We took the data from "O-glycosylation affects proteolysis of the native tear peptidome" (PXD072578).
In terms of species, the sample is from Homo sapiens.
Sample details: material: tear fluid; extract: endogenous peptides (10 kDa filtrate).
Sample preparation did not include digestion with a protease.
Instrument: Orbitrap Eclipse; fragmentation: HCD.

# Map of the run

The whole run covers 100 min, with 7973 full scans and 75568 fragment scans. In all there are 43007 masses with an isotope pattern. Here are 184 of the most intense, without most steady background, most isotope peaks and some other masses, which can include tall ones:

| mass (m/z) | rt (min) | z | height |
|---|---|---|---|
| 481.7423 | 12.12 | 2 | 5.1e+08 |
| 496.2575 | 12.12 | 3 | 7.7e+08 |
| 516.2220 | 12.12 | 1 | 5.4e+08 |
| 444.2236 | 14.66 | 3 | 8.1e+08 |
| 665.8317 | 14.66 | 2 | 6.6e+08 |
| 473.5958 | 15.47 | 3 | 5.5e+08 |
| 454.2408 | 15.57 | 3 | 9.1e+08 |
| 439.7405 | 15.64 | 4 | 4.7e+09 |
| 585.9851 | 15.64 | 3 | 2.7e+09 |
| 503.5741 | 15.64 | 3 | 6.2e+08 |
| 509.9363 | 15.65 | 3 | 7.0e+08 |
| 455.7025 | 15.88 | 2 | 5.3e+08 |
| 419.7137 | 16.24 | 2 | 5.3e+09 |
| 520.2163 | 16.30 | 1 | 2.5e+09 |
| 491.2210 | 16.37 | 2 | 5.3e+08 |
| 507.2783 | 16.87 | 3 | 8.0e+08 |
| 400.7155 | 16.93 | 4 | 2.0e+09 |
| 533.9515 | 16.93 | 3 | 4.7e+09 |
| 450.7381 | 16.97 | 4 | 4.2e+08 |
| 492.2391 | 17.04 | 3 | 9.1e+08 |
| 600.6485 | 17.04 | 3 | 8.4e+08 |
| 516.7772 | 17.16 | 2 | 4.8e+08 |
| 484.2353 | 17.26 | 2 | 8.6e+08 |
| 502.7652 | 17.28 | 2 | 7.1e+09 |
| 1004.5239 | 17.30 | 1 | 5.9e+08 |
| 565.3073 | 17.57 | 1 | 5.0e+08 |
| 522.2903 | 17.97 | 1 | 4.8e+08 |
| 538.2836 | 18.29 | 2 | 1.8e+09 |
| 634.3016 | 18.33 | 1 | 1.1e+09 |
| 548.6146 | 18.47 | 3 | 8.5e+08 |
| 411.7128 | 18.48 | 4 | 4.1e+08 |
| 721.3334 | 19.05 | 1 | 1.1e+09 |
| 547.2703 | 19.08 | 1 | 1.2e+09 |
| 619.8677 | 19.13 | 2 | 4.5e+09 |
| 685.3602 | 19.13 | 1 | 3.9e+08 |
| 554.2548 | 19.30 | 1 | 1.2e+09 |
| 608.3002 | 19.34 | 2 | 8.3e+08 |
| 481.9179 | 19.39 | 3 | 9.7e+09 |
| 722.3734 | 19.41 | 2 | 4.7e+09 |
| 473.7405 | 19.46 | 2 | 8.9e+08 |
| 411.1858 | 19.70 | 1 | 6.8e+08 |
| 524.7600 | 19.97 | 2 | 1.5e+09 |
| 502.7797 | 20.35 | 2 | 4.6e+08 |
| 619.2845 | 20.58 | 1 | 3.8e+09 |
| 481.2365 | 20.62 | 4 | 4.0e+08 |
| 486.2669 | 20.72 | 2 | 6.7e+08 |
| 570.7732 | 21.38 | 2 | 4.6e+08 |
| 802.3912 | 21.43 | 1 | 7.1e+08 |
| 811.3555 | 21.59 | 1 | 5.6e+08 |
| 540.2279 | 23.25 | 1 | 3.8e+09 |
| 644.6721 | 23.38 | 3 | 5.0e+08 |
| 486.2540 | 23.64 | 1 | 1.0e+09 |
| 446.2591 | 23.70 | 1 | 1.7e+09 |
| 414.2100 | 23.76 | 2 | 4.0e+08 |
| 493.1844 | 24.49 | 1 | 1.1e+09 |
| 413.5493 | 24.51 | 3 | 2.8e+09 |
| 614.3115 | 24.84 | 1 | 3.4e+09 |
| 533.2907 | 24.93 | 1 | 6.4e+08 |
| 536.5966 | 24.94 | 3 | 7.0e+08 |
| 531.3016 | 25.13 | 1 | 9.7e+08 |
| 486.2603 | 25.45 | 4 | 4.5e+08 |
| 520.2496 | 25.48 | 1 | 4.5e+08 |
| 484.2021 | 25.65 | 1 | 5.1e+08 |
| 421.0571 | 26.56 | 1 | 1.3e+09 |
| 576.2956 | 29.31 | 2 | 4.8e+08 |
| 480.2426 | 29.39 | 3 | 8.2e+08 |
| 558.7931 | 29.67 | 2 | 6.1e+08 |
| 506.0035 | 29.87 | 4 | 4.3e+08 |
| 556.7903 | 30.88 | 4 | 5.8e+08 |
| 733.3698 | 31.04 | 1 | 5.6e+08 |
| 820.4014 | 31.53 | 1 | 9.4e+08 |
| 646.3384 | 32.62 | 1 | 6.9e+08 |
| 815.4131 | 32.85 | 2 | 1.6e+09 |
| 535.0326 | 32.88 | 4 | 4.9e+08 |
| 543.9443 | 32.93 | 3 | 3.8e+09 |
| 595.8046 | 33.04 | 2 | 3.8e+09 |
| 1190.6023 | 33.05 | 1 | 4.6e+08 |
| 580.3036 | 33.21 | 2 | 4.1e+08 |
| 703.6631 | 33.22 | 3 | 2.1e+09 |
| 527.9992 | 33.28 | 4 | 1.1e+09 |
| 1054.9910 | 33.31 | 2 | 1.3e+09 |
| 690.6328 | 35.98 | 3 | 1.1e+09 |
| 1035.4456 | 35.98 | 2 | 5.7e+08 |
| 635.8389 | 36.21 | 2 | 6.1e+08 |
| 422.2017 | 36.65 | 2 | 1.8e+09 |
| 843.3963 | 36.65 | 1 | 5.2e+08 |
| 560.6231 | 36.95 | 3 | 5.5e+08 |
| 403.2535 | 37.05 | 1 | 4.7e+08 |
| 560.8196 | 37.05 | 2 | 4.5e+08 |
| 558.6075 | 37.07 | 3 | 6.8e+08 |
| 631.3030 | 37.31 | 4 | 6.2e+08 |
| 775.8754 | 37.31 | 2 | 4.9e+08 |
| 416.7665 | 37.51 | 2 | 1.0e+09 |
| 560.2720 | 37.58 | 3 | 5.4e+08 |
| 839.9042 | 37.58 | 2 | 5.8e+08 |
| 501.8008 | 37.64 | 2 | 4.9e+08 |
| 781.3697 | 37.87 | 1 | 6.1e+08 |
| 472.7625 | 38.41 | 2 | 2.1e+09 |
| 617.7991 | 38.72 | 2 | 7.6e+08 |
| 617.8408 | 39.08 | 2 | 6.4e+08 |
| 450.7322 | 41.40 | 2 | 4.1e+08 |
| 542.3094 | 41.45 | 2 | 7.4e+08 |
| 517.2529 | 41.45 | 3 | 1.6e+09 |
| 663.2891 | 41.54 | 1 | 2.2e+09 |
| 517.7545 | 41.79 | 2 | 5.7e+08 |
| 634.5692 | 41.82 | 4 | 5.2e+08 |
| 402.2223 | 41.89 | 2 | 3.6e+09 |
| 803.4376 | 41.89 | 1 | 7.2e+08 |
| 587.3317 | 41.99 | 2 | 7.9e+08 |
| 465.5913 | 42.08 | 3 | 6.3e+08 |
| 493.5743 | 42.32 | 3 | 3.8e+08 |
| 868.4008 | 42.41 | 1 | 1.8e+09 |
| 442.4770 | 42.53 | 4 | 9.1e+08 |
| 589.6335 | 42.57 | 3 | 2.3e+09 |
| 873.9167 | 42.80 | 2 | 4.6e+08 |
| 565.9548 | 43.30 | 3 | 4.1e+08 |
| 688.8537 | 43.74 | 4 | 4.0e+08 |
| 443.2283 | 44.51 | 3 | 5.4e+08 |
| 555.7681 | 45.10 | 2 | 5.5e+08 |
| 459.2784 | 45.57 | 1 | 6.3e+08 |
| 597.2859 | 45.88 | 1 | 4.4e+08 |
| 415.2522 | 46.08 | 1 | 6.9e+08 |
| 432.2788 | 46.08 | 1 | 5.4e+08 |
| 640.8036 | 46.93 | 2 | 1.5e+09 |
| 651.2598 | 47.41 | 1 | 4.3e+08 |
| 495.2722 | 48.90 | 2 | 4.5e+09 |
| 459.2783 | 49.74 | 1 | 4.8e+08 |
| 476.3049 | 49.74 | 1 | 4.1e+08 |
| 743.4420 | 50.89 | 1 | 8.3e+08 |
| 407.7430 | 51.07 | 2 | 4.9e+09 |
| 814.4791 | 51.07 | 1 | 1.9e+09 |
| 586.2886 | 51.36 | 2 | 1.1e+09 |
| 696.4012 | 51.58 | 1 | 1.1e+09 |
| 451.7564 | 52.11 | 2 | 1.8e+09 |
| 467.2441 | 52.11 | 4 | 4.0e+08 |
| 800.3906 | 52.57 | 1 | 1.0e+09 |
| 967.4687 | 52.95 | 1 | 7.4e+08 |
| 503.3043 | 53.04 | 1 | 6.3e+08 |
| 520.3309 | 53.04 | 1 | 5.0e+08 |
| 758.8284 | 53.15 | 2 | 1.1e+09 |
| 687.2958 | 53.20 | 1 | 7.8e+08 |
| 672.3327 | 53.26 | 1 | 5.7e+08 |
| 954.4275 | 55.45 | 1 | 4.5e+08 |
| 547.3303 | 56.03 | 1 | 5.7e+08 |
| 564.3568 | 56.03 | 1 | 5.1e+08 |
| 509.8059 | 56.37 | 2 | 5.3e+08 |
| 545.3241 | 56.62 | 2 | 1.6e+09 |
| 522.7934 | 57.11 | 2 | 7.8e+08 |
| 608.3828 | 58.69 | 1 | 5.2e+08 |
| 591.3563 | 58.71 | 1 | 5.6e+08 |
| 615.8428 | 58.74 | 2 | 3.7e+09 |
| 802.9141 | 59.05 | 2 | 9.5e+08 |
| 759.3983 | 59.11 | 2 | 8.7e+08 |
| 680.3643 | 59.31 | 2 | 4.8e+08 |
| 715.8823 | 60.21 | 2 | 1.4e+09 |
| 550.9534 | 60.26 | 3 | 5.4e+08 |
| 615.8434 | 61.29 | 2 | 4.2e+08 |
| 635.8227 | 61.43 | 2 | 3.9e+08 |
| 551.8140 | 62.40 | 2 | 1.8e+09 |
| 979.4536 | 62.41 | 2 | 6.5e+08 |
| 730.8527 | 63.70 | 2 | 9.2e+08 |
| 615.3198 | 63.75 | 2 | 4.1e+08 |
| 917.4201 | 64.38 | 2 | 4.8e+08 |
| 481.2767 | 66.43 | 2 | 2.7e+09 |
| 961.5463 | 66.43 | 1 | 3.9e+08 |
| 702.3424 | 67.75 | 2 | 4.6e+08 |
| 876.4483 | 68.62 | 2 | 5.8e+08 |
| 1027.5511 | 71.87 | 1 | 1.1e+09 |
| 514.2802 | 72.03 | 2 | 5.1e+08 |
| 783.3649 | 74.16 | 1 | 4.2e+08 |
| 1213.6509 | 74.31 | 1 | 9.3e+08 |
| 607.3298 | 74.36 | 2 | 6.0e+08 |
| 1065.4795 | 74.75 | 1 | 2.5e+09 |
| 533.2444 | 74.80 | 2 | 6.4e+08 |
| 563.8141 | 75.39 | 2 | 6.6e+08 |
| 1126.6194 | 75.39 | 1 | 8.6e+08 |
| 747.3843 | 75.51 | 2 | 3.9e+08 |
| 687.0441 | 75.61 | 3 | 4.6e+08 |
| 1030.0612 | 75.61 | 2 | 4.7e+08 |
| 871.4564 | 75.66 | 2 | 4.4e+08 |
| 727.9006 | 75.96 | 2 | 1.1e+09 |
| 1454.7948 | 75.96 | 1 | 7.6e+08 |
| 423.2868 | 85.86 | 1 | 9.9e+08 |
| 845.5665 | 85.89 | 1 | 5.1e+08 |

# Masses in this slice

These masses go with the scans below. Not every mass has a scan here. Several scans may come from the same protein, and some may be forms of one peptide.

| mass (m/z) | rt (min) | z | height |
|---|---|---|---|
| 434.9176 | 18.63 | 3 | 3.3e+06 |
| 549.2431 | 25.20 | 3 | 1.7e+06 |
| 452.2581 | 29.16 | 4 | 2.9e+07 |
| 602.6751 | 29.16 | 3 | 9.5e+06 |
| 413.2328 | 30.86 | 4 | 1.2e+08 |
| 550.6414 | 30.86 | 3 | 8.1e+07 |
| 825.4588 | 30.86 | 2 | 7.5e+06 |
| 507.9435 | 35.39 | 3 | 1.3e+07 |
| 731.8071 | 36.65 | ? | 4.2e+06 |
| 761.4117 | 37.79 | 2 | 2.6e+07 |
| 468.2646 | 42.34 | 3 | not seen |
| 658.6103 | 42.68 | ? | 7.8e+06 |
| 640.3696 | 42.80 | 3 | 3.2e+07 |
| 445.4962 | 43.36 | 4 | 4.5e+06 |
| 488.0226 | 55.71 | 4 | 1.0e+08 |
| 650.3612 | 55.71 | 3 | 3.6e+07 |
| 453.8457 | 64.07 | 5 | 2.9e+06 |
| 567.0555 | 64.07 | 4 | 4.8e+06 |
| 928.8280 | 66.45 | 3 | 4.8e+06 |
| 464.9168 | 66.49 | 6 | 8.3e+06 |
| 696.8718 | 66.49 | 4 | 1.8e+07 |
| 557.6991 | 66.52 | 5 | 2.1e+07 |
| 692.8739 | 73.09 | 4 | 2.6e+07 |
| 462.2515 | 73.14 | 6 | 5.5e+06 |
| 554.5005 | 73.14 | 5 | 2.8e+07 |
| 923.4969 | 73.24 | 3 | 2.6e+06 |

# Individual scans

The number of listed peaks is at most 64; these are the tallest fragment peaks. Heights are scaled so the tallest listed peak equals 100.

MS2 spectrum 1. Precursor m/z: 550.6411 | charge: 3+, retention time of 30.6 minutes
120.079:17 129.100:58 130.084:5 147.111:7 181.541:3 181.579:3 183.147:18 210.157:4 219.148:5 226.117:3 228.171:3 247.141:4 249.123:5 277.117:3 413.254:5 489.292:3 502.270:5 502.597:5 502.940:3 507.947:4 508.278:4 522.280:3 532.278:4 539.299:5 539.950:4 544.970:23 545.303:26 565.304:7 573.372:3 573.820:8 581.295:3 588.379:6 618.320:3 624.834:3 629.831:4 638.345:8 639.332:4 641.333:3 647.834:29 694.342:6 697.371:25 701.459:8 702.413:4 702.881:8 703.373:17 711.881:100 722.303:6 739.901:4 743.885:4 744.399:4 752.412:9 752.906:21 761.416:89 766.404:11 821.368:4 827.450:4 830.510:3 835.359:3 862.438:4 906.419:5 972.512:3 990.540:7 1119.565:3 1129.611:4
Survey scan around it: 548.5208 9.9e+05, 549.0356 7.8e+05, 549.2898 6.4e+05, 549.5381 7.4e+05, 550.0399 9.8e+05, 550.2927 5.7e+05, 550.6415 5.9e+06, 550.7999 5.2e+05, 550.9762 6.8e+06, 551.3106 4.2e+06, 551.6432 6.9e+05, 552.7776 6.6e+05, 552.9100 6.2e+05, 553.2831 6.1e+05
Proposed sequence: KVFERC(cam)ELARTLK (prob. 0.99)
Source protein: Lysozyme C (LYZ, P61626)
Peak labels:
711.881 y11 2+
761.416 y12 2+
545.303 p-NH3 3+ iso1
544.970 p-NH3 3+
752.906 y12-NH3 2+
703.373 y11-NH3 2+
120.079 immonium F
752.412 b12 2+
573.820 y9 2+
702.881 y11-H2O 2+
701.459 y6
638.345 y10 2+
990.540 y8
565.304 y9-NH3 2+
147.111 y1
588.379 y5
130.084 y1-NH3
249.123 internal FE-CO
508.278 y12 3+ iso1
1129.611 y9-NH3
210.157 b2-H2O
507.947 y12 3+
629.831 y10-NH3 2+
743.885 b12-NH3 2+
277.117 internal FE
228.171 b2
830.510 y7

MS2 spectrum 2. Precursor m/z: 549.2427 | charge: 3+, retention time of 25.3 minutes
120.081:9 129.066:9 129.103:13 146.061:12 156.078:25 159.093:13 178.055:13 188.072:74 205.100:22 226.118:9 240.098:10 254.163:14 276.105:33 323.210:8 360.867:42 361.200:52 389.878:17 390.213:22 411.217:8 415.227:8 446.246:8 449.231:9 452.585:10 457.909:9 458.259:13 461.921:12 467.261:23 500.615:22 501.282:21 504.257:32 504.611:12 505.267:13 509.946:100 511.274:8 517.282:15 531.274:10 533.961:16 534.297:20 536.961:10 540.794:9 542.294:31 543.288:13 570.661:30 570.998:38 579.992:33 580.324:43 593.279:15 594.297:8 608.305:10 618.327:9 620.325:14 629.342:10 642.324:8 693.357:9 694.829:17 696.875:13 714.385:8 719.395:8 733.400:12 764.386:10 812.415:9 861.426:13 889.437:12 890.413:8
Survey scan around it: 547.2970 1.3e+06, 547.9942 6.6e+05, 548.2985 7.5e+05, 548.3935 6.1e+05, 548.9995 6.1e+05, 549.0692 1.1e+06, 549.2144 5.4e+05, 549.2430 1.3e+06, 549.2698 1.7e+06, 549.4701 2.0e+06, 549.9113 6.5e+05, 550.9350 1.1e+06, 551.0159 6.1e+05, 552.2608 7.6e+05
Proposed sequence: unidentified

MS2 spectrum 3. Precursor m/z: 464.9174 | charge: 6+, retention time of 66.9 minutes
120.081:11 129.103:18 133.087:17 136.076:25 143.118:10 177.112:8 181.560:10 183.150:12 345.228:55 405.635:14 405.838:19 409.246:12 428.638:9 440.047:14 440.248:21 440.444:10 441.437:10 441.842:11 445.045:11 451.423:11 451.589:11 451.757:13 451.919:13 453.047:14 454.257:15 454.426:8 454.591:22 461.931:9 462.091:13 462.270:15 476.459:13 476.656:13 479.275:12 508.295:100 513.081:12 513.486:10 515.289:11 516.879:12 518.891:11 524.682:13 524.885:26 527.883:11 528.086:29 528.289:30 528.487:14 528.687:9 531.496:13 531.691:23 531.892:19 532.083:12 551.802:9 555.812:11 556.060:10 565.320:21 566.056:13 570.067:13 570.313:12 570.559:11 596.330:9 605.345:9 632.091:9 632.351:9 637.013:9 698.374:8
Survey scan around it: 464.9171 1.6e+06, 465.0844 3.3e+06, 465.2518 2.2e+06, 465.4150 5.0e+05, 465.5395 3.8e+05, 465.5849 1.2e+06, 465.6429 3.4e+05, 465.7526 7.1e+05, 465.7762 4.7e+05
Proposed sequence: KVFERC(cam)ELARTLKRLGM(ox)DGYRGI (prob. 0.60)
Source protein: Lysozyme C (LYZ, P61626), if the peptide is right
Peak labels:
508.295 y4
345.228 y3
136.076 immonium Y
565.320 y5
120.081 immonium F

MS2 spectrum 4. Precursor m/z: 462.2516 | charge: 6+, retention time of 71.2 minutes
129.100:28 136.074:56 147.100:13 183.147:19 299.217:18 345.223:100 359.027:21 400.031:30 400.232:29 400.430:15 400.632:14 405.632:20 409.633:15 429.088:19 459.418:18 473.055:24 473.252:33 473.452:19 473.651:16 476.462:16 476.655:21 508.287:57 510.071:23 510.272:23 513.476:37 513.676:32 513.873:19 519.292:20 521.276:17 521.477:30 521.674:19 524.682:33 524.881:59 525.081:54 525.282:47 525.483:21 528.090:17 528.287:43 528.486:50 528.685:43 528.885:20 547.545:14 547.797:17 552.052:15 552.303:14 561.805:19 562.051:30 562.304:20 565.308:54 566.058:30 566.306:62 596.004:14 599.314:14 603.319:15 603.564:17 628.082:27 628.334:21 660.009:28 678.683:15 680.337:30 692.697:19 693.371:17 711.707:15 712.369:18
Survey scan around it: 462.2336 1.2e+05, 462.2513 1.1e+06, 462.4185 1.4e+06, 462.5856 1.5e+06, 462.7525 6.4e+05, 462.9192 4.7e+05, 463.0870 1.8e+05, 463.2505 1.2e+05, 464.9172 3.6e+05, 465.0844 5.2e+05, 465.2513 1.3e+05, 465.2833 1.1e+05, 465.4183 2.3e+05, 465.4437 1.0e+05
Proposed sequence: KVFERC(cam)ELARTLKRLGMDGYRGI (prob. 0.60)
Source protein: Lysozyme C (LYZ, P61626), if the peptide is right
Peak labels:
345.223 y3
508.287 y4
136.074 immonium Y
565.308 y5
680.337 y6
459.418 p-NH3 6+

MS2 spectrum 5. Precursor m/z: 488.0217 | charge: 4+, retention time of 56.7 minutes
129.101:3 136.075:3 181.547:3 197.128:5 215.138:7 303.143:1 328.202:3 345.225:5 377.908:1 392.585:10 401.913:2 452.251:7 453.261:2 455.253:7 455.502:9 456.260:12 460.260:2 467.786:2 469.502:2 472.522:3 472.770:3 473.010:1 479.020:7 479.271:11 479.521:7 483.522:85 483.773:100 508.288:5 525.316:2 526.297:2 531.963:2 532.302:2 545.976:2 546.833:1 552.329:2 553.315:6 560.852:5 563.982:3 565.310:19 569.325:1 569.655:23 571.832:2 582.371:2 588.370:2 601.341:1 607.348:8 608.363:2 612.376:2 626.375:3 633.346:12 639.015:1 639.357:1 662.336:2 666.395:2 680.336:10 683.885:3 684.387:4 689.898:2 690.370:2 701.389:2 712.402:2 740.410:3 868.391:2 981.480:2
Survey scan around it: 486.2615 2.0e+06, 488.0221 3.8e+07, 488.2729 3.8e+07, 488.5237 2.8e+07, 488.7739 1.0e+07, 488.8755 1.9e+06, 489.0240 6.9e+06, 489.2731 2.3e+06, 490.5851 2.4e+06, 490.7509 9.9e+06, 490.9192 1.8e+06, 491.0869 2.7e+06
Proposed sequence: ELARTLKRLGMDGYRGI (prob. 0.99)
Source protein: Lysozyme C (LYZ, P61626)
Peak labels:
483.773 p-NH3 4+
483.522 p-H2O 4+
569.655 y15 3+
565.310 y5
633.346 y11 2+
680.336 y6
607.348 y16 3+
215.138 a2
553.315 b5-H2O
508.288 y4
560.852 b10-H2O 2+
345.225 y3
684.387 b12-H2O 2+ iso1
136.075 immonium Y
626.375 b11-H2O 2+
683.885 b12-H2O 2+
328.202 y3-NH3
740.410 y13 2+
868.391 y8
712.402 b13-H2O 2+
981.480 y9
666.395 b6-H2O
545.976 y14 3+
460.260 y12 3+

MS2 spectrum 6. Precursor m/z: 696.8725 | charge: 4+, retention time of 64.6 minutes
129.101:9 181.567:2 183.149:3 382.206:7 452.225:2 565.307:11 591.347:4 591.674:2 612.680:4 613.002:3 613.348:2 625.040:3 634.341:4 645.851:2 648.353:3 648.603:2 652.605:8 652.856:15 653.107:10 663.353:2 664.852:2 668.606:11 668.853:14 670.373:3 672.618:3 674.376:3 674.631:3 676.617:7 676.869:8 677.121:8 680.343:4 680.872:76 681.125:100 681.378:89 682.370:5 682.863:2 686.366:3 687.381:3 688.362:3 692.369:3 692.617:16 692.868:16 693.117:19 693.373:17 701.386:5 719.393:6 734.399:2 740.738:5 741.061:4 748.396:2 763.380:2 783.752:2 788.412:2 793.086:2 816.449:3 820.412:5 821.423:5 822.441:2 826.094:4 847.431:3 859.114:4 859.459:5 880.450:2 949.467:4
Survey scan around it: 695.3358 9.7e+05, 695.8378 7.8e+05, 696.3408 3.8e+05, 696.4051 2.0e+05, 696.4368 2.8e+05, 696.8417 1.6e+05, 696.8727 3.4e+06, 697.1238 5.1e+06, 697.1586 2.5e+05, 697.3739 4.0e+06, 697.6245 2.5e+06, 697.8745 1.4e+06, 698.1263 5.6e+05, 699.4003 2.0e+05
Proposed sequence: KVFERC(cam)ELARTLKRLGM(ox)DGYRGI (prob. 0.90)
Source protein: Lysozyme C (LYZ, P61626)
Peak labels:
681.125 p-CH4SO 4+ iso1
681.378 p-CH4SO 4+ iso2
680.872 p-CH4SO 4+
693.117 p-NH3 4+ iso2
693.373 p-NH3 4+ iso3
692.617 p-NH3 4+
692.868 p-NH3 4+ iso1
565.307 y5
740.738 b18 3+
820.412 b6
612.680 y16 3+
949.467 b7
680.343 y6
816.449 b13 2+
692.369 p-H2O 4+
748.396 y13 2+
664.852 y22 4+

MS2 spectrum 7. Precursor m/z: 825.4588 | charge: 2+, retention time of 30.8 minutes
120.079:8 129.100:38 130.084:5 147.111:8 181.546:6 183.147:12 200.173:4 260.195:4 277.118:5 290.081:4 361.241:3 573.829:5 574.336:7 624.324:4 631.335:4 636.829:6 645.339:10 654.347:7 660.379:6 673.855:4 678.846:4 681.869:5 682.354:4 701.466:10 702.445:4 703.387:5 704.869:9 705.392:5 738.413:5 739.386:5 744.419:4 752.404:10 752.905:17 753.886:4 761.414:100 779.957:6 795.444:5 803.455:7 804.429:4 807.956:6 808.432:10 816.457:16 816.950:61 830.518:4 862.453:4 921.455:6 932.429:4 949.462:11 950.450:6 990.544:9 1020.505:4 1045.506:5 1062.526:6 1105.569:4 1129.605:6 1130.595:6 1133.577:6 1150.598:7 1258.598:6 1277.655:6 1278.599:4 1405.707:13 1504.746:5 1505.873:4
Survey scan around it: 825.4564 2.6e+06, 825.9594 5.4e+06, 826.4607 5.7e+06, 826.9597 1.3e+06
Same neutral mass as scan 1, in a different charge state and at about the same time. Recurring here: scan 1's b12 2+, y1, y6, y7, y8, y9 2+ and y12 2+.
Proposed sequence: KVFERC(cam)ELARTLK (prob. 0.99)
Source protein: Lysozyme C (LYZ, P61626)
Peak labels:
761.414 y12 2+
816.950 p-NH3 2+
129.100 y1-H2O
752.905 y12-NH3 2+
816.457 p-H2O 2+
1405.707 y11-NH3
949.462 b7
701.466 y6
645.339 b10 2+
752.404 b12 2+
990.544 y8
147.111 y1
120.079 immonium F
660.379 b5
921.455 a7
1133.577 b9
636.829 b10-NH3 2+
1129.605 y9-NH3
1062.526 b8
277.118 internal FE
1045.506 b8-NH3
130.084 y1-NH3
573.829 y9 2+
290.081 internal C(cam)E
830.518 y7
200.173 a2
260.195 y2
932.429 b7-NH3
361.241 y3

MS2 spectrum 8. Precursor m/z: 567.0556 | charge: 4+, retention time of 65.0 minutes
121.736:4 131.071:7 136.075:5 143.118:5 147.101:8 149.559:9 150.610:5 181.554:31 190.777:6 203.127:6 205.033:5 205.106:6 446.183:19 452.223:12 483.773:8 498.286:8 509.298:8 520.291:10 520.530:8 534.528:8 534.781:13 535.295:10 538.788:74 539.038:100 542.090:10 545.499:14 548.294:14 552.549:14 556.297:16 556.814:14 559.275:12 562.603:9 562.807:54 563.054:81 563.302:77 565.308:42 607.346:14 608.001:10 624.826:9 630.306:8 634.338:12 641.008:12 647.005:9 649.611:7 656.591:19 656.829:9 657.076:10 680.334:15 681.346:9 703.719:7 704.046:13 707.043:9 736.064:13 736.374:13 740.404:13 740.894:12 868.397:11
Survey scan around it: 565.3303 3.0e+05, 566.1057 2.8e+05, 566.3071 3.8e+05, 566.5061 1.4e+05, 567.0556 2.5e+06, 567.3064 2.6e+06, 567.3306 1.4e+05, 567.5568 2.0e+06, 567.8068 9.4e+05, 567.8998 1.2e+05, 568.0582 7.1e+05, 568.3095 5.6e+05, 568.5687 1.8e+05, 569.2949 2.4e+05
Compared with scan 5, the neutral mass is about 316.14 Da heavier. Shared peaks include that scan's y5, y6, y8, y13 2+ and y16 3+.
Proposed sequence: RC(cam)ELARTLKRLGMDGYRGI (prob. 0.99)
Source protein: Lysozyme C (LYZ, P61626)
Peak labels:
563.054 p-NH3 4+ iso1
563.302 p-NH3 4+ iso2
562.807 p-NH3 4+
565.308 y5
446.183 b3
556.297 b9-NH3 2+
680.334 y6
607.346 y16 3+
740.404 y13 2+
559.275 b4
641.008 b16 3+
868.397 y8
624.826 y11-NH3 2+
630.306 b5
703.719 y18 3+
136.075 immonium Y

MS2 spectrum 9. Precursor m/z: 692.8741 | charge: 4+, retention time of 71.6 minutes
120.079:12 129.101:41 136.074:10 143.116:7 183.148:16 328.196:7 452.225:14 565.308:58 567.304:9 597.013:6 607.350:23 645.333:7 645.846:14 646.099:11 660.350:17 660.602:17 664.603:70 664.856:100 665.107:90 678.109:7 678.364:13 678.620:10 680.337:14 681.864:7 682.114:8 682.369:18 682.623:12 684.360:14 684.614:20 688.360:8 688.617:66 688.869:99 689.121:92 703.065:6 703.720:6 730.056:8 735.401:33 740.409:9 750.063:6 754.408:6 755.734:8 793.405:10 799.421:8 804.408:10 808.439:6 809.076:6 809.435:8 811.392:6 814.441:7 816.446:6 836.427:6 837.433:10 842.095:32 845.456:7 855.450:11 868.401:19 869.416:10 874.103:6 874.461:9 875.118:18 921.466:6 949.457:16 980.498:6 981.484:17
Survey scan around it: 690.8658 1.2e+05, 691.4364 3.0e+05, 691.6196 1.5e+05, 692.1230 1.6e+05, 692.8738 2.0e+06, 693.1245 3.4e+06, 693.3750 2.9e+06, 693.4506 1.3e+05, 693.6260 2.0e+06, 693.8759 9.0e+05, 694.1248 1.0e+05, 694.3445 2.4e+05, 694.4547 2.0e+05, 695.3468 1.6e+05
Compared with scan 6, this peptide measures about 15.99 Da lighter. Shared peaks include that scan's b7, b13 2+, y5 and y6. Moved by the same mass, divided by the ion's charge: that scan's b18 3+ to 735.401, y13 2+ to 740.409, y16 3+ to 607.350.
Proposed sequence: KVFERC(cam)ELARTLKRLGMDGYRGI (prob. 0.99)
Source protein: Lysozyme C (LYZ, P61626)
Peak labels:
688.869 p-NH3 4+ iso1
689.121 p-NH3 4+ iso2
688.617 p-NH3 4+
565.308 y5
735.401 b18 3+
607.350 y16 3+
868.401 y8
981.484 y9
949.457 b7
680.337 y6
120.079 immonium F
136.074 immonium Y
740.409 y13 2+
755.734 y19 3+
845.456 y15-NH3 2+
328.196 y3-NH3
921.466 a7
816.446 b13 2+
754.408 b19 3+

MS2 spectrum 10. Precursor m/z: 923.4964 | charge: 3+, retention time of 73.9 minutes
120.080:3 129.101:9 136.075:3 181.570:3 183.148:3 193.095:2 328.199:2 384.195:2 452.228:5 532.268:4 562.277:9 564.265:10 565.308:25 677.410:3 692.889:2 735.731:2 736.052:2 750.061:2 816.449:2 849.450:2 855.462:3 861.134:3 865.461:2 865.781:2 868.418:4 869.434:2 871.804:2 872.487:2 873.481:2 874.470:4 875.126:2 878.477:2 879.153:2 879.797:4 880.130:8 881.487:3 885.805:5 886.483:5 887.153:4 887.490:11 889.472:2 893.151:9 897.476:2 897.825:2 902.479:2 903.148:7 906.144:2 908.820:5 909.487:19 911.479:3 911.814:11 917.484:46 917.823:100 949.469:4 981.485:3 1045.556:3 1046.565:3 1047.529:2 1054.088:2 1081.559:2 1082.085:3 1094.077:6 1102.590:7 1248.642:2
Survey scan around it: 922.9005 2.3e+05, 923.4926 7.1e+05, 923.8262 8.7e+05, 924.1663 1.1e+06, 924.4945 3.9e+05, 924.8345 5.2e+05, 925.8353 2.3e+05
The same neutral mass as scan 9, at another charge, but 2 min later. Shared peaks include scan 9's b7, b13 2+, y5 and y9.
Proposed sequence: KVFERC(cam)ELARTLKRLGMDGYRGI (prob. 0.60)
Source protein: Lysozyme C (LYZ, P61626), if the peptide is right
Peak labels:
917.823 p-NH3 3+
917.484 p-H2O 3+
565.308 y5
1102.590 b18 2+
1094.077 b18-NH3 2+
949.469 b7
981.485 y9
136.075 immonium Y
120.080 immonium F
1248.642 y11-NH3
328.199 y3-NH3
816.449 b13 2+

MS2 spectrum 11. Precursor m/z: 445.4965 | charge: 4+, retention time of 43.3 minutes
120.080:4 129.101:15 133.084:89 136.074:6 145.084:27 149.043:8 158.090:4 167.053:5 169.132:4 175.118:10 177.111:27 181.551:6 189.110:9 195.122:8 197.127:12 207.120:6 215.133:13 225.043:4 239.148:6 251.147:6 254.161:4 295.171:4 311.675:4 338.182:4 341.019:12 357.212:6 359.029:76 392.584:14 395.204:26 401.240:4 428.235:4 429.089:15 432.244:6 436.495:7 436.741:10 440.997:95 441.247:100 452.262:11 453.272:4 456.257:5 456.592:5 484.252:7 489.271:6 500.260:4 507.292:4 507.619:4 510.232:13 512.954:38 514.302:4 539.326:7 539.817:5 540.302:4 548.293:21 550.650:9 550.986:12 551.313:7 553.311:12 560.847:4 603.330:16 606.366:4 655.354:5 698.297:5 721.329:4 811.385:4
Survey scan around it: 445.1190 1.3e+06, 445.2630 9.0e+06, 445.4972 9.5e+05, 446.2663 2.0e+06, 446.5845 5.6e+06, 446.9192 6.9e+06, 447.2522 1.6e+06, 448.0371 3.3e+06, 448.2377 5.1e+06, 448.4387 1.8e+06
Against scan 5, this peptide measures about 170.10 Da lighter. Moved by the same mass: scan 5's y3 to 175.118 (y1 here), y4 to 338.182 (y2 here), y5 to 395.204 (y3 here), y6 to 510.232 (y4 here), y8 to 698.297 (y6 here).
Proposed sequence: ELARTLKRLGMDGYR (prob. 0.99)
Source protein: Lysozyme C (LYZ, P61626)
Peak labels:
441.247 p-NH3 4+
440.997 p-H2O 4+
512.954 y13 3+
395.204 y3
548.293 y9 2+
510.232 y4
553.311 b5-H2O
550.986 y14 3+ iso1
452.262 b4-H2O
175.118 y1
550.650 y14 3+
484.252 y8 2+
489.271 y12 3+
136.074 immonium Y
655.354 y11 2+
698.297 y6
560.847 b10-H2O 2+
811.385 y7
158.090 y1-NH3
338.182 y2

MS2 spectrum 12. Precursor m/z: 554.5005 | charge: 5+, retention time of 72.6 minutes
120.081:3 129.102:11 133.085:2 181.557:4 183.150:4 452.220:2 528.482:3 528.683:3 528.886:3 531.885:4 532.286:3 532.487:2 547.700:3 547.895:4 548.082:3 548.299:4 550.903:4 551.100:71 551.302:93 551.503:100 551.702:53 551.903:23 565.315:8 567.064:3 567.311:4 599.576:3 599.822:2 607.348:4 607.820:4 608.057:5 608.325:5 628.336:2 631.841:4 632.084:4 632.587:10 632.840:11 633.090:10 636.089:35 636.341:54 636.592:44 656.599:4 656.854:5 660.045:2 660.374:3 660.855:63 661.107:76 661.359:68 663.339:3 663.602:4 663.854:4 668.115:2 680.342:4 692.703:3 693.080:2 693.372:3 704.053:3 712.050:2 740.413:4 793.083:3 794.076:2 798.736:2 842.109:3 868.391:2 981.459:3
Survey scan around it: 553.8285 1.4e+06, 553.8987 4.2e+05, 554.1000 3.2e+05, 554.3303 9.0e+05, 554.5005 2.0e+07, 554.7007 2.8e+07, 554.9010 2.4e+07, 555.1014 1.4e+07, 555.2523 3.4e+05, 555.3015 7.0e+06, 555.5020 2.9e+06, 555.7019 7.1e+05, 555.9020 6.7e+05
The same neutral mass as scan 9, at another charge. Shared peaks include that scan's y5, y6, y8, y13 2+ and y16 3+.
Proposed sequence: KVFERC(cam)ELARTLKRLGMDGYRGI (prob. 0.90)
Source protein: Lysozyme C (LYZ, P61626)
Peak labels:
551.503 p-NH3 5+ iso2
551.302 p-NH3 5+ iso1
551.100 p-NH3 5+
636.341 b10-H2O 2+
551.702 p-NH3 5+ iso3
565.315 y5
607.348 y16 3+
680.342 y6
550.903 p-H2O 5+
740.413 y13 2+
528.886 y22 5+
660.374 b5
120.081 immonium F
868.391 y8

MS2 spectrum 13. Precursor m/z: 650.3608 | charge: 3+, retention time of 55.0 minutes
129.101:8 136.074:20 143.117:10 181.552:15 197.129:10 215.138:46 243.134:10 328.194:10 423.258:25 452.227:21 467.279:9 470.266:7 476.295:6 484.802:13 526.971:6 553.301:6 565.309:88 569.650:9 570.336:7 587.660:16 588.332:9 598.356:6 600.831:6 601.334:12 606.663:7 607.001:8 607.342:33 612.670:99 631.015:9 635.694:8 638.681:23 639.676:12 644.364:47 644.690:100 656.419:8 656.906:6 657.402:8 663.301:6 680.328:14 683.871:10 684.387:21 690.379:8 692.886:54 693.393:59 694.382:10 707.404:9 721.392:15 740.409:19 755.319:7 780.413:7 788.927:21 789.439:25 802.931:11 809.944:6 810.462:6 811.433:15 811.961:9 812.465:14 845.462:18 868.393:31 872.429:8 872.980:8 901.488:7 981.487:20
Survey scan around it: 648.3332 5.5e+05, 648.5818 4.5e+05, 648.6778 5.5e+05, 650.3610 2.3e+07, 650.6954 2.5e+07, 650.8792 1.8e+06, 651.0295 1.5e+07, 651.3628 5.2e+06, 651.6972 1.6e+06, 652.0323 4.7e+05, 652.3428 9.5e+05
Same neutral mass as scan 5, in a different charge state, but 2 min earlier. The peaks in common include that scan's y5, y6, y8, y9, y13 2+ and y15 3+.
Proposed sequence: ELARTLKRLGMDGYRGI (prob. 0.99)
Source protein: Lysozyme C (LYZ, P61626)
Peak labels:
644.690 p-NH3 3+
565.309 y5
693.393 b12 2+ iso1
692.886 b12 2+
644.364 p-H2O 3+
215.138 a2
868.393 y8
684.387 b12-NH3 2+
136.074 immonium Y
981.487 y9
740.409 y13 2+
845.462 y15-NH3 2+
721.392 b13 2+
680.328 y6
484.802 b8 2+
802.931 b14 2+
328.194 y3-NH3
243.134 b2
569.650 y15 3+
470.266 b4
553.301 b5-H2O
809.944 y14-NH3 2+
663.301 y6-NH3
476.295 b8-NH3 2+

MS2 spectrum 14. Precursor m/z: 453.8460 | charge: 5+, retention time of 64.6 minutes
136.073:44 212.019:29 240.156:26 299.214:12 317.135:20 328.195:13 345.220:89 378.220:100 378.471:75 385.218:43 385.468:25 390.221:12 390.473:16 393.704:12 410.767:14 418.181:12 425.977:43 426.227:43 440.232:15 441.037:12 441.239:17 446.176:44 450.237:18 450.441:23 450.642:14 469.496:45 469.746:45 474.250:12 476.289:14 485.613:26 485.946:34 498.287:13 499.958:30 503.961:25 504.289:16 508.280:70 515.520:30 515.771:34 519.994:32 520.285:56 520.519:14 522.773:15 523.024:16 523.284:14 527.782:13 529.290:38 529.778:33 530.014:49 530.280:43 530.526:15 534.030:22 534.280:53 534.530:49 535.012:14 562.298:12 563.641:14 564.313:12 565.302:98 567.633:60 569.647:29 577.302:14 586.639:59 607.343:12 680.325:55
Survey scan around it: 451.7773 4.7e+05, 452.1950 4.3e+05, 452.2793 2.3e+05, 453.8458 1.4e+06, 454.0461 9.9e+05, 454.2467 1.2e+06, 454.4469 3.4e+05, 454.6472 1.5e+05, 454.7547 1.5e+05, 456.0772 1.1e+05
The same neutral mass as scan 8, in a different charge state and at about the same time. The peaks in common include that scan's b3, y5, y6 and y16 3+.
Proposed sequence: RC(cam)ELARTLKRLGMDGYRGI (prob. 0.99)
Source protein: Lysozyme C (LYZ, P61626)
Peak labels:
565.302 y5
345.220 y3
508.280 y4
567.633 b14 3+
586.639 b15 3+
680.325 y6
446.176 b3
136.073 immonium Y
529.290 b13 3+
485.946 b12 3+ iso1
569.647 y15 3+
485.613 b12 3+
450.441 p-NH3 5+
317.135 b2
450.237 p-H2O 5+
450.642 p-NH3 5+ iso1
328.195 y3-NH3
607.343 y16 3+
418.181 a3
393.704 b6 2+

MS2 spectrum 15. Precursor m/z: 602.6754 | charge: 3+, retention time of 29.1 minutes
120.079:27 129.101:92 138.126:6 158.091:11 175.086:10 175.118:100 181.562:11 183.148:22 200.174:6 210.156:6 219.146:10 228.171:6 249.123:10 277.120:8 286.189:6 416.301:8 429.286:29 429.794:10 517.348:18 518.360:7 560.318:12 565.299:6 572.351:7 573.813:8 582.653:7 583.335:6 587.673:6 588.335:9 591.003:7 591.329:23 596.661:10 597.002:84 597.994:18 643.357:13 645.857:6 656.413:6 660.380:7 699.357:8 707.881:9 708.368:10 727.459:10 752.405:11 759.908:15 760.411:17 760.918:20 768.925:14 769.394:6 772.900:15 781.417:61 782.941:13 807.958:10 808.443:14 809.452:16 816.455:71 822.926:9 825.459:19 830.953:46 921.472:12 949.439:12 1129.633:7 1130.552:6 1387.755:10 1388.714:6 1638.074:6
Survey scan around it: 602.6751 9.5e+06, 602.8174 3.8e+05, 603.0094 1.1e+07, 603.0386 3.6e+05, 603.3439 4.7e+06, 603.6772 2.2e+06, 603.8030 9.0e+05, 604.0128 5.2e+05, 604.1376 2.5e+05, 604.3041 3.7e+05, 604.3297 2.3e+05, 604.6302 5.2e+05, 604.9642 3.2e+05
Compared with scan 7, the neutral mass is about 156.10 Da heavier. Recurring here: that scan's b5 and b12 2+. Shifted by that mass: that scan's y2 to 416.301 (y3 here), y3 to 517.348 (y4 here).
Proposed sequence: KVFERC(cam)ELARTLKR (prob. 0.99)
Source protein: Lysozyme C (LYZ, P61626)
Peak labels:
175.118 y1
597.002 p-NH3 3+
816.455 b13 2+
781.417 y12-NH3 2+
830.953 y13-NH3 2+
429.286 y7 2+
120.079 immonium F
517.348 y4
643.357 b5-NH3
949.439 b7
158.091 y1-NH3
752.405 b12 2+
249.123 internal FE-CO
807.958 b13-NH3 2+
727.459 y6-NH3
707.881 y11-NH3 2+
416.301 y3
573.813 y9 2+
277.120 internal FE
660.380 b5
1129.633 y9-NH3
656.413 y5-NH3
286.189 y2-NH3
228.171 b2
200.174 a2
210.156 b2-H2O

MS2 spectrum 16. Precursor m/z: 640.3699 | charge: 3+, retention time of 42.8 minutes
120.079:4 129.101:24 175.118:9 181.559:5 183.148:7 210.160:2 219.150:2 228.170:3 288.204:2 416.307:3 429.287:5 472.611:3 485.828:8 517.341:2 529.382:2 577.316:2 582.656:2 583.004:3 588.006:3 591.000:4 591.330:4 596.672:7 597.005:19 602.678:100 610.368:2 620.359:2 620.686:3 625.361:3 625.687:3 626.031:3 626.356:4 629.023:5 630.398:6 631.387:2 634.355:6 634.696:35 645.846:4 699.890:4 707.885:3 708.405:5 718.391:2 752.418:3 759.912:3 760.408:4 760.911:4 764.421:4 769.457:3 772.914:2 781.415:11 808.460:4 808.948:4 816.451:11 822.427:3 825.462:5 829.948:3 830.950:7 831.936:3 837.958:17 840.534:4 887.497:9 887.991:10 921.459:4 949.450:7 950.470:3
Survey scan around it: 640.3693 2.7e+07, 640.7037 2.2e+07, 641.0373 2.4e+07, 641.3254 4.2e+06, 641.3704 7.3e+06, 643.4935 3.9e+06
Compared with scan 15, this peptide measures about 113.08 Da heavier. Shared peaks include that scan's b2, b7, b12 2+ and b13 2+. Moved by the same mass, divided by the ion's charge: scan 15's y1 to 288.204 (y2 here), y3 to 529.382 (y4 here), y7 2+ to 485.828 (y8 2+ here).
Proposed sequence: KVFERC(cam)ELARTLKRL (prob. 0.99)
Source protein: Lysozyme C (LYZ, P61626)
Peak labels:
634.696 p-NH3 3+
837.958 y13-NH3 2+
816.451 b13 2+
887.497 y14-NH3 2+
485.828 y8 2+
949.450 b7
429.287 y7 2+
708.405 y11 2+
840.534 y7-NH3
921.459 a7
120.079 immonium F
764.421 y12-NH3 2+
699.890 y11-NH3 2+
752.418 b12 2+
228.170 b2
288.204 y2
529.382 y4
210.160 b2-H2O

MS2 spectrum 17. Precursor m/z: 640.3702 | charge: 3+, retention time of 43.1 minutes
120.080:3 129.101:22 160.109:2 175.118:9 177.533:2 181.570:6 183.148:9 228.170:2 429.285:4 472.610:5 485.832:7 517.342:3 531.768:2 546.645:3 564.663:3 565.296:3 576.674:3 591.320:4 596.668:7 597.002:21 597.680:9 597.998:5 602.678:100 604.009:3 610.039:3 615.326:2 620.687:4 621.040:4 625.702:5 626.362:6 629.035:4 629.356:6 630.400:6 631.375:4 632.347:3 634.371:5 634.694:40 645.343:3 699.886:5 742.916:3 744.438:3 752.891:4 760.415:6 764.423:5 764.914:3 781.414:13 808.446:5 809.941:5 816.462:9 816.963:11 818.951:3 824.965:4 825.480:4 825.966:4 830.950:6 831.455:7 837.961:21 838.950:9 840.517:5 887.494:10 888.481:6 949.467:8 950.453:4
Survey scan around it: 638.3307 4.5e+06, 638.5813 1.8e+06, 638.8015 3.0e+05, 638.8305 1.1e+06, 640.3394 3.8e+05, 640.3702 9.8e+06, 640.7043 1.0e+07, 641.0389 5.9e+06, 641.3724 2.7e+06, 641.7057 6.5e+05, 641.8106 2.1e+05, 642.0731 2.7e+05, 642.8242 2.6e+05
Same precursor as scan 16 and at about the same time. Recurring here: scan 16's b2, b7, b13 2+, y7 2+ and y8 2+.
Proposed sequence: KVFERC(cam)ELARTLKRL (prob. 0.90)
Source protein: Lysozyme C (LYZ, P61626)
Peak labels:
634.694 p-NH3 3+
837.961 y13-NH3 2+
816.963 b13 2+ iso1
887.494 y14-NH3 2+
816.462 b13 2+
949.467 b7
485.832 y8 2+
764.423 y12-NH3 2+
634.371 p-H2O 3+
429.285 y7 2+
120.080 immonium F
645.343 b10 2+
228.170 b2
531.768 b8 2+

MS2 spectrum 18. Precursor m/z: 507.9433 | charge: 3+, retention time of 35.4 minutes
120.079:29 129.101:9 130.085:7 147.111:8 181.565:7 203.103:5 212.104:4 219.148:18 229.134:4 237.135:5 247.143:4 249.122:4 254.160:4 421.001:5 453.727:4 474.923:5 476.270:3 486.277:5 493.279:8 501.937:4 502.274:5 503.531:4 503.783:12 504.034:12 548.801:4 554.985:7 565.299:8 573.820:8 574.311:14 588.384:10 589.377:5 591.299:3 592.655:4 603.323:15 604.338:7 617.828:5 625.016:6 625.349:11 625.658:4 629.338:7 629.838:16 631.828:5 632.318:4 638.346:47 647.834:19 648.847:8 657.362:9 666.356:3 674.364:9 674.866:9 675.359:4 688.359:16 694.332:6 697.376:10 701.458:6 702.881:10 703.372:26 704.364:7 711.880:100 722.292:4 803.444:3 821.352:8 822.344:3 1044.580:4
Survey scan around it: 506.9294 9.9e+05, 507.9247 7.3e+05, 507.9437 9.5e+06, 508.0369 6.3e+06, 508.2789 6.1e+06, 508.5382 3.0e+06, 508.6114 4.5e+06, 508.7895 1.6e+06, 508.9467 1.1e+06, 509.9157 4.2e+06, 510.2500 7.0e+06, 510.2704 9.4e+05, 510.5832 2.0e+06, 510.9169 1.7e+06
Relative to scan 1, the neutral mass is about 128.09 Da lighter. Recurring here: that scan's y1, y5, y6, y9 2+, y10 2+ and y11 2+. Shifted by that mass, divided by the ion's charge: scan 1's b12 2+ to 688.359 (b11 2+ here).
Proposed sequence: VFERC(cam)ELARTLK (prob. 0.99)
Source protein: Lysozyme C (LYZ, P61626)
Peak labels:
711.880 y11 2+
638.346 y10 2+
120.079 immonium F
703.372 y11-NH3 2+
219.148 a2
688.359 b11 2+
629.838 y10-NH3 2+
702.881 y11-H2O 2+
588.384 y5
129.101 y1-H2O
573.820 y9 2+
821.352 b6
147.111 y1
629.338 y10-H2O 2+
130.085 y1-NH3
701.458 y6
631.828 b10 2+
502.274 p-NH3 3+
474.923 y11 3+
501.937 p-H2O 3+
247.143 b2
229.134 b2-H2O

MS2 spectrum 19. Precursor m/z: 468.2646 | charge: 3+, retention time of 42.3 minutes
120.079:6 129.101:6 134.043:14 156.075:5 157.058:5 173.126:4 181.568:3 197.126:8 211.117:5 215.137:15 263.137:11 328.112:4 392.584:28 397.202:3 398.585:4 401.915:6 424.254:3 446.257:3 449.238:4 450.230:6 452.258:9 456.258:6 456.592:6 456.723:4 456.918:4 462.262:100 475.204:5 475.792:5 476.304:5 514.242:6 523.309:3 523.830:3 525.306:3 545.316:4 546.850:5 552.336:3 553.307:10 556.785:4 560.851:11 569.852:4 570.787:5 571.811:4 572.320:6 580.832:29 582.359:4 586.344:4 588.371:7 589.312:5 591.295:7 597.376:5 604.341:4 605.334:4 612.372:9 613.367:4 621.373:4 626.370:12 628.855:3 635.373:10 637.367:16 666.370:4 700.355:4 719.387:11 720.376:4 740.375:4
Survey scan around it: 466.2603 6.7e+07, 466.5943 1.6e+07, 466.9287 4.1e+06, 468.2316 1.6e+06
Proposed sequence: ELARTLKRLGMD (prob. 0.99)
Source protein: Lysozyme C (LYZ, P61626)
Peak labels:
462.262 p-H2O 3+
580.832 y10 2+
637.367 y11 2+
215.137 a2
134.043 y1
626.370 b11-H2O 2+
719.387 y6
560.851 b10-H2O 2+
553.307 b5-H2O
635.373 b11 2+
452.258 b4-H2O
591.295 y5
572.320 y10-NH3 2+
475.792 b8-H2O 2+
545.316 y9 2+
569.852 b10 2+
628.855 y11-NH3 2+

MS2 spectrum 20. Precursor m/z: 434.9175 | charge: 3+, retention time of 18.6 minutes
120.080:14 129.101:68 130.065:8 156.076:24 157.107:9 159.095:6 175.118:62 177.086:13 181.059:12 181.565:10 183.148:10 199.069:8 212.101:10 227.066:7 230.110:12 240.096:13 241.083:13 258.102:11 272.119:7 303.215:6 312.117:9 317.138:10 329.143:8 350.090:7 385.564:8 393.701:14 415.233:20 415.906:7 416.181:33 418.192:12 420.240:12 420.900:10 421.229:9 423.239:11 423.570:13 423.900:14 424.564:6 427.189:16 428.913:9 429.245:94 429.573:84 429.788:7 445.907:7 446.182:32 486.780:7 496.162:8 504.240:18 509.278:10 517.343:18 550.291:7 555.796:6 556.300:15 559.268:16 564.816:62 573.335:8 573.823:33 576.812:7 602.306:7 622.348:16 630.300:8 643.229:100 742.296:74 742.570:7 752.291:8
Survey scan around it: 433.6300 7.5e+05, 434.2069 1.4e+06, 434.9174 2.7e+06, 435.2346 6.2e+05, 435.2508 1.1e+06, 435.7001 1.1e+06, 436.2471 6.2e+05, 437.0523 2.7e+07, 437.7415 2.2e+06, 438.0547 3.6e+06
Compared with scan 15, the neutral mass is about 503.27 Da lighter. Recurring here: scan 15's y1, y4 and y9 2+. Shifted by that mass, divided by the ion's charge: scan 15's b13 2+ to 564.816 (b9 2+ here).
Proposed sequence: RC(cam)ELARTLKR (prob. 0.99)
Source protein: Lysozyme C (LYZ, P61626)
Peak labels:
429.245 p-NH3 3+
564.816 b9 2+
175.118 y1
573.823 y9 2+
446.182 b3
517.343 y4
559.268 b4
556.300 b9-NH3 2+
393.701 b6 2+
317.138 b2
157.107 y1-H2O
428.913 p-H2O 3+
630.300 b5
602.306 a5
303.215 y2

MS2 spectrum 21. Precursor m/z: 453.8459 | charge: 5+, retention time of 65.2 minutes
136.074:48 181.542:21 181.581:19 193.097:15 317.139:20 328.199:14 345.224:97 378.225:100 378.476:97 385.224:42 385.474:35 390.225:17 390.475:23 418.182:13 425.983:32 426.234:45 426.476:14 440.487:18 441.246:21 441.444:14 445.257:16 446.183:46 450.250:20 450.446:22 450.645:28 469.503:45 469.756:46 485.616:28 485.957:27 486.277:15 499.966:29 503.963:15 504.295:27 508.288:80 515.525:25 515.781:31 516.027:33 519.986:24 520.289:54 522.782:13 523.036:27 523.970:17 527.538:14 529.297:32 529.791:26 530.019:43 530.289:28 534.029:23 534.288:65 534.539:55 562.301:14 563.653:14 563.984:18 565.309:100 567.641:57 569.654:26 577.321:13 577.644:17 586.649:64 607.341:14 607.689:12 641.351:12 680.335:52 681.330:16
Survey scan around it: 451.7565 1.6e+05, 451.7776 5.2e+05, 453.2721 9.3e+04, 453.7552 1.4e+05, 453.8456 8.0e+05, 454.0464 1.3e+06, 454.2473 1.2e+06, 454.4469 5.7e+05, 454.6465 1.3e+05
Same neutral mass as scan 8, at another charge and at about the same time. The peaks in common include scan 8's b3, y5 and y6.
Proposed sequence: RC(cam)ELARTLKRLGMDGYRGI (prob. 0.90)
Source protein: Lysozyme C (LYZ, P61626)
Peak labels:
565.309 y5
345.224 y3
508.288 y4
586.649 b15 3+
567.641 b14 3+
680.335 y6
136.074 immonium Y
446.183 b3
529.297 b13 3+
485.616 b12 3+
450.645 p-NH3 5+ iso1
569.654 y15 3+
450.446 p-NH3 5+
450.250 p-H2O 5+
317.139 b2
328.199 y3-NH3
418.182 a3

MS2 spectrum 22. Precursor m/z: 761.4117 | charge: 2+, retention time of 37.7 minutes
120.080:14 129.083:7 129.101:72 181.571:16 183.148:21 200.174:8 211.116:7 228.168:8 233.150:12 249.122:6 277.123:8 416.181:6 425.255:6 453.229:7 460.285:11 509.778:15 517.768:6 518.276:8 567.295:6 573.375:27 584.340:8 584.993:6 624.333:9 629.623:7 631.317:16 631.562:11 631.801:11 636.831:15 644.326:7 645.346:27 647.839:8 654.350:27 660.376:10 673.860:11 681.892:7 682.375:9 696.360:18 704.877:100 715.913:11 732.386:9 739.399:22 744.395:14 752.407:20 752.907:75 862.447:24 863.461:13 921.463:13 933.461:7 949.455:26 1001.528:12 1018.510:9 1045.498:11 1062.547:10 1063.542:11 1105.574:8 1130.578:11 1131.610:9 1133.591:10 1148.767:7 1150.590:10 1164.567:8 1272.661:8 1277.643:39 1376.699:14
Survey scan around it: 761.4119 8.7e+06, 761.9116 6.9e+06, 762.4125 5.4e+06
Against scan 1, the neutral mass is about 128.09 Da lighter. The peaks in common include that scan's b2. Moved by the same mass, divided by the ion's charge: scan 1's y5 to 460.285 (y4 here), y6 to 573.375 (y5 here), y8 to 862.447 (y7 here), y9 2+ to 509.778 (y8 2+ here), y11 2+ to 647.839 (y10 2+ here).
Proposed sequence: KVFERC(cam)ELARTL (prob. 0.99)
Source protein: Lysozyme C (LYZ, P61626)
Peak labels:
752.907 p-NH3 2+
1277.643 y10-NH3
573.375 y5
645.346 b10 2+
949.455 b7
862.447 y7
752.407 p-H2O 2+
509.778 y8 2+
636.831 b10-NH3 2+
120.080 immonium F
1376.699 y11-NH3
921.463 a7
1001.528 y8-NH3
233.150 y2
1130.578 y9-NH3
1045.498 b8-NH3
460.285 y4
1063.542 b8 iso1
1133.591 b9
660.376 b5
1062.547 b8
228.168 b2
200.174 a2
647.839 y10 2+
1272.661 b10-NH3
567.295 b9 2+

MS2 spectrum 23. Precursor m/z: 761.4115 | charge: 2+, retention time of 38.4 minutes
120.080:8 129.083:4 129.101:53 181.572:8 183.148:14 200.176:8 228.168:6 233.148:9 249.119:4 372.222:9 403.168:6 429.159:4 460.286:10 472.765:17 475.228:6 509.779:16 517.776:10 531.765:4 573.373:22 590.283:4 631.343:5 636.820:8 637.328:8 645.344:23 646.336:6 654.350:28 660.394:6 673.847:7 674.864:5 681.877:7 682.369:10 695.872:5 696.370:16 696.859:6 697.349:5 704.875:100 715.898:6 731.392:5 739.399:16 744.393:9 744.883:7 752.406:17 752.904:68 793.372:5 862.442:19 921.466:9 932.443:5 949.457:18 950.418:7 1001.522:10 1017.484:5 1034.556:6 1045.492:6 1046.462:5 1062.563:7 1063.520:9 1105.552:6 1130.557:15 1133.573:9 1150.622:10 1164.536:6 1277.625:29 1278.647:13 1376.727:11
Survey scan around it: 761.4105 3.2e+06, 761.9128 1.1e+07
The same precursor as scan 22. The peaks in common include scan 22's b7, b9, b10 2+, y2, y4, y5, y7 and y8 2+.
Proposed sequence: KVFERC(cam)ELARTL (prob. 0.99)
Source protein: Lysozyme C (LYZ, P61626)
Peak labels:
752.904 p-NH3 2+
1277.625 y10-NH3
645.344 b10 2+
573.373 y5
862.442 y7
949.457 b7
752.406 p-H2O 2+
509.779 y8 2+
1130.557 y9-NH3
1376.727 y11-NH3
1001.522 y8-NH3
460.286 y4
233.148 y2
372.222 y3-NH3
1133.573 b9
636.820 b10-NH3 2+
120.080 immonium F
200.176 a2
660.394 b5
228.168 b2
475.228 b7 2+
695.872 b11 2+
932.443 b7-NH3
531.765 b8 2+

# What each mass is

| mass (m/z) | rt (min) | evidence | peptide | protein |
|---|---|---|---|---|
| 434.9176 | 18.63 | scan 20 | RC(cam)ELARTLKR | LYZ |
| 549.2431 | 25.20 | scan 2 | unassigned | - |
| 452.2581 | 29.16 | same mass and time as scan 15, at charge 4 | KVFERC(cam)ELARTLKR | LYZ |
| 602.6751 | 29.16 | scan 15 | KVFERC(cam)ELARTLKR | LYZ |
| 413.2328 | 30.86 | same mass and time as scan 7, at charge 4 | KVFERC(cam)ELARTLK | LYZ |
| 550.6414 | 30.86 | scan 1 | KVFERC(cam)ELARTLK | LYZ |
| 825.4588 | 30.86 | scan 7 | KVFERC(cam)ELARTLK | LYZ |
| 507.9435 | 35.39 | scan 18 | VFERC(cam)ELARTLK | LYZ |
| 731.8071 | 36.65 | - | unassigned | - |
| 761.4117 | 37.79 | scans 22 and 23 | KVFERC(cam)ELARTL | LYZ |
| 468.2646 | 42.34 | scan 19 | ELARTLKRLGMD | LYZ |
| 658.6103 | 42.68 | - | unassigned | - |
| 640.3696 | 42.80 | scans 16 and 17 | KVFERC(cam)ELARTLKRL | LYZ |
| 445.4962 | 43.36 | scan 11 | ELARTLKRLGMDGYR | LYZ |
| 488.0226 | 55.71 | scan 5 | ELARTLKRLGMDGYRGI | LYZ |
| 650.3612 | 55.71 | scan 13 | ELARTLKRLGMDGYRGI | LYZ |
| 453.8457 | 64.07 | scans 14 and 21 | RC(cam)ELARTLKRLGMDGYRGI | LYZ |
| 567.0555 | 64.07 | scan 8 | RC(cam)ELARTLKRLGMDGYRGI | LYZ |
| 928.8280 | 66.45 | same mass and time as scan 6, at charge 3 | KVFERC(cam)ELARTLKRLGM(ox)DGYRGI | LYZ |
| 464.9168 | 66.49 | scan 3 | KVFERC(cam)ELARTLKRLGM(ox)DGYRGI (uncertain) | LYZ, if the peptide is right |
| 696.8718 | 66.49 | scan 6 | KVFERC(cam)ELARTLKRLGM(ox)DGYRGI | LYZ |
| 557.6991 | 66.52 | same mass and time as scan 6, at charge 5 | KVFERC(cam)ELARTLKRLGM(ox)DGYRGI | LYZ |
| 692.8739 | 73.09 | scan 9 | KVFERC(cam)ELARTLKRLGMDGYRGI | LYZ |
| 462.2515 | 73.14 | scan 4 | KVFERC(cam)ELARTLKRLGMDGYRGI (uncertain) | LYZ, if the peptide is right |
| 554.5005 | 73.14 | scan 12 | KVFERC(cam)ELARTLKRLGMDGYRGI | LYZ |
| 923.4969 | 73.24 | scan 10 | KVFERC(cam)ELARTLKRLGMDGYRGI (uncertain) | LYZ, if the peptide is right |

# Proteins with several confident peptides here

- Scans 1, 5, 6, 7, 8, 9, 11, 12, 13, 14, 15, 16, 17, 18, 19, 20, 21, 22 and 23: 11 peptides of Lysozyme C (LYZ, P61626). These scans cover residues 19-41 of its 148 residues. Scans 3, 4 and 10 may belong here too.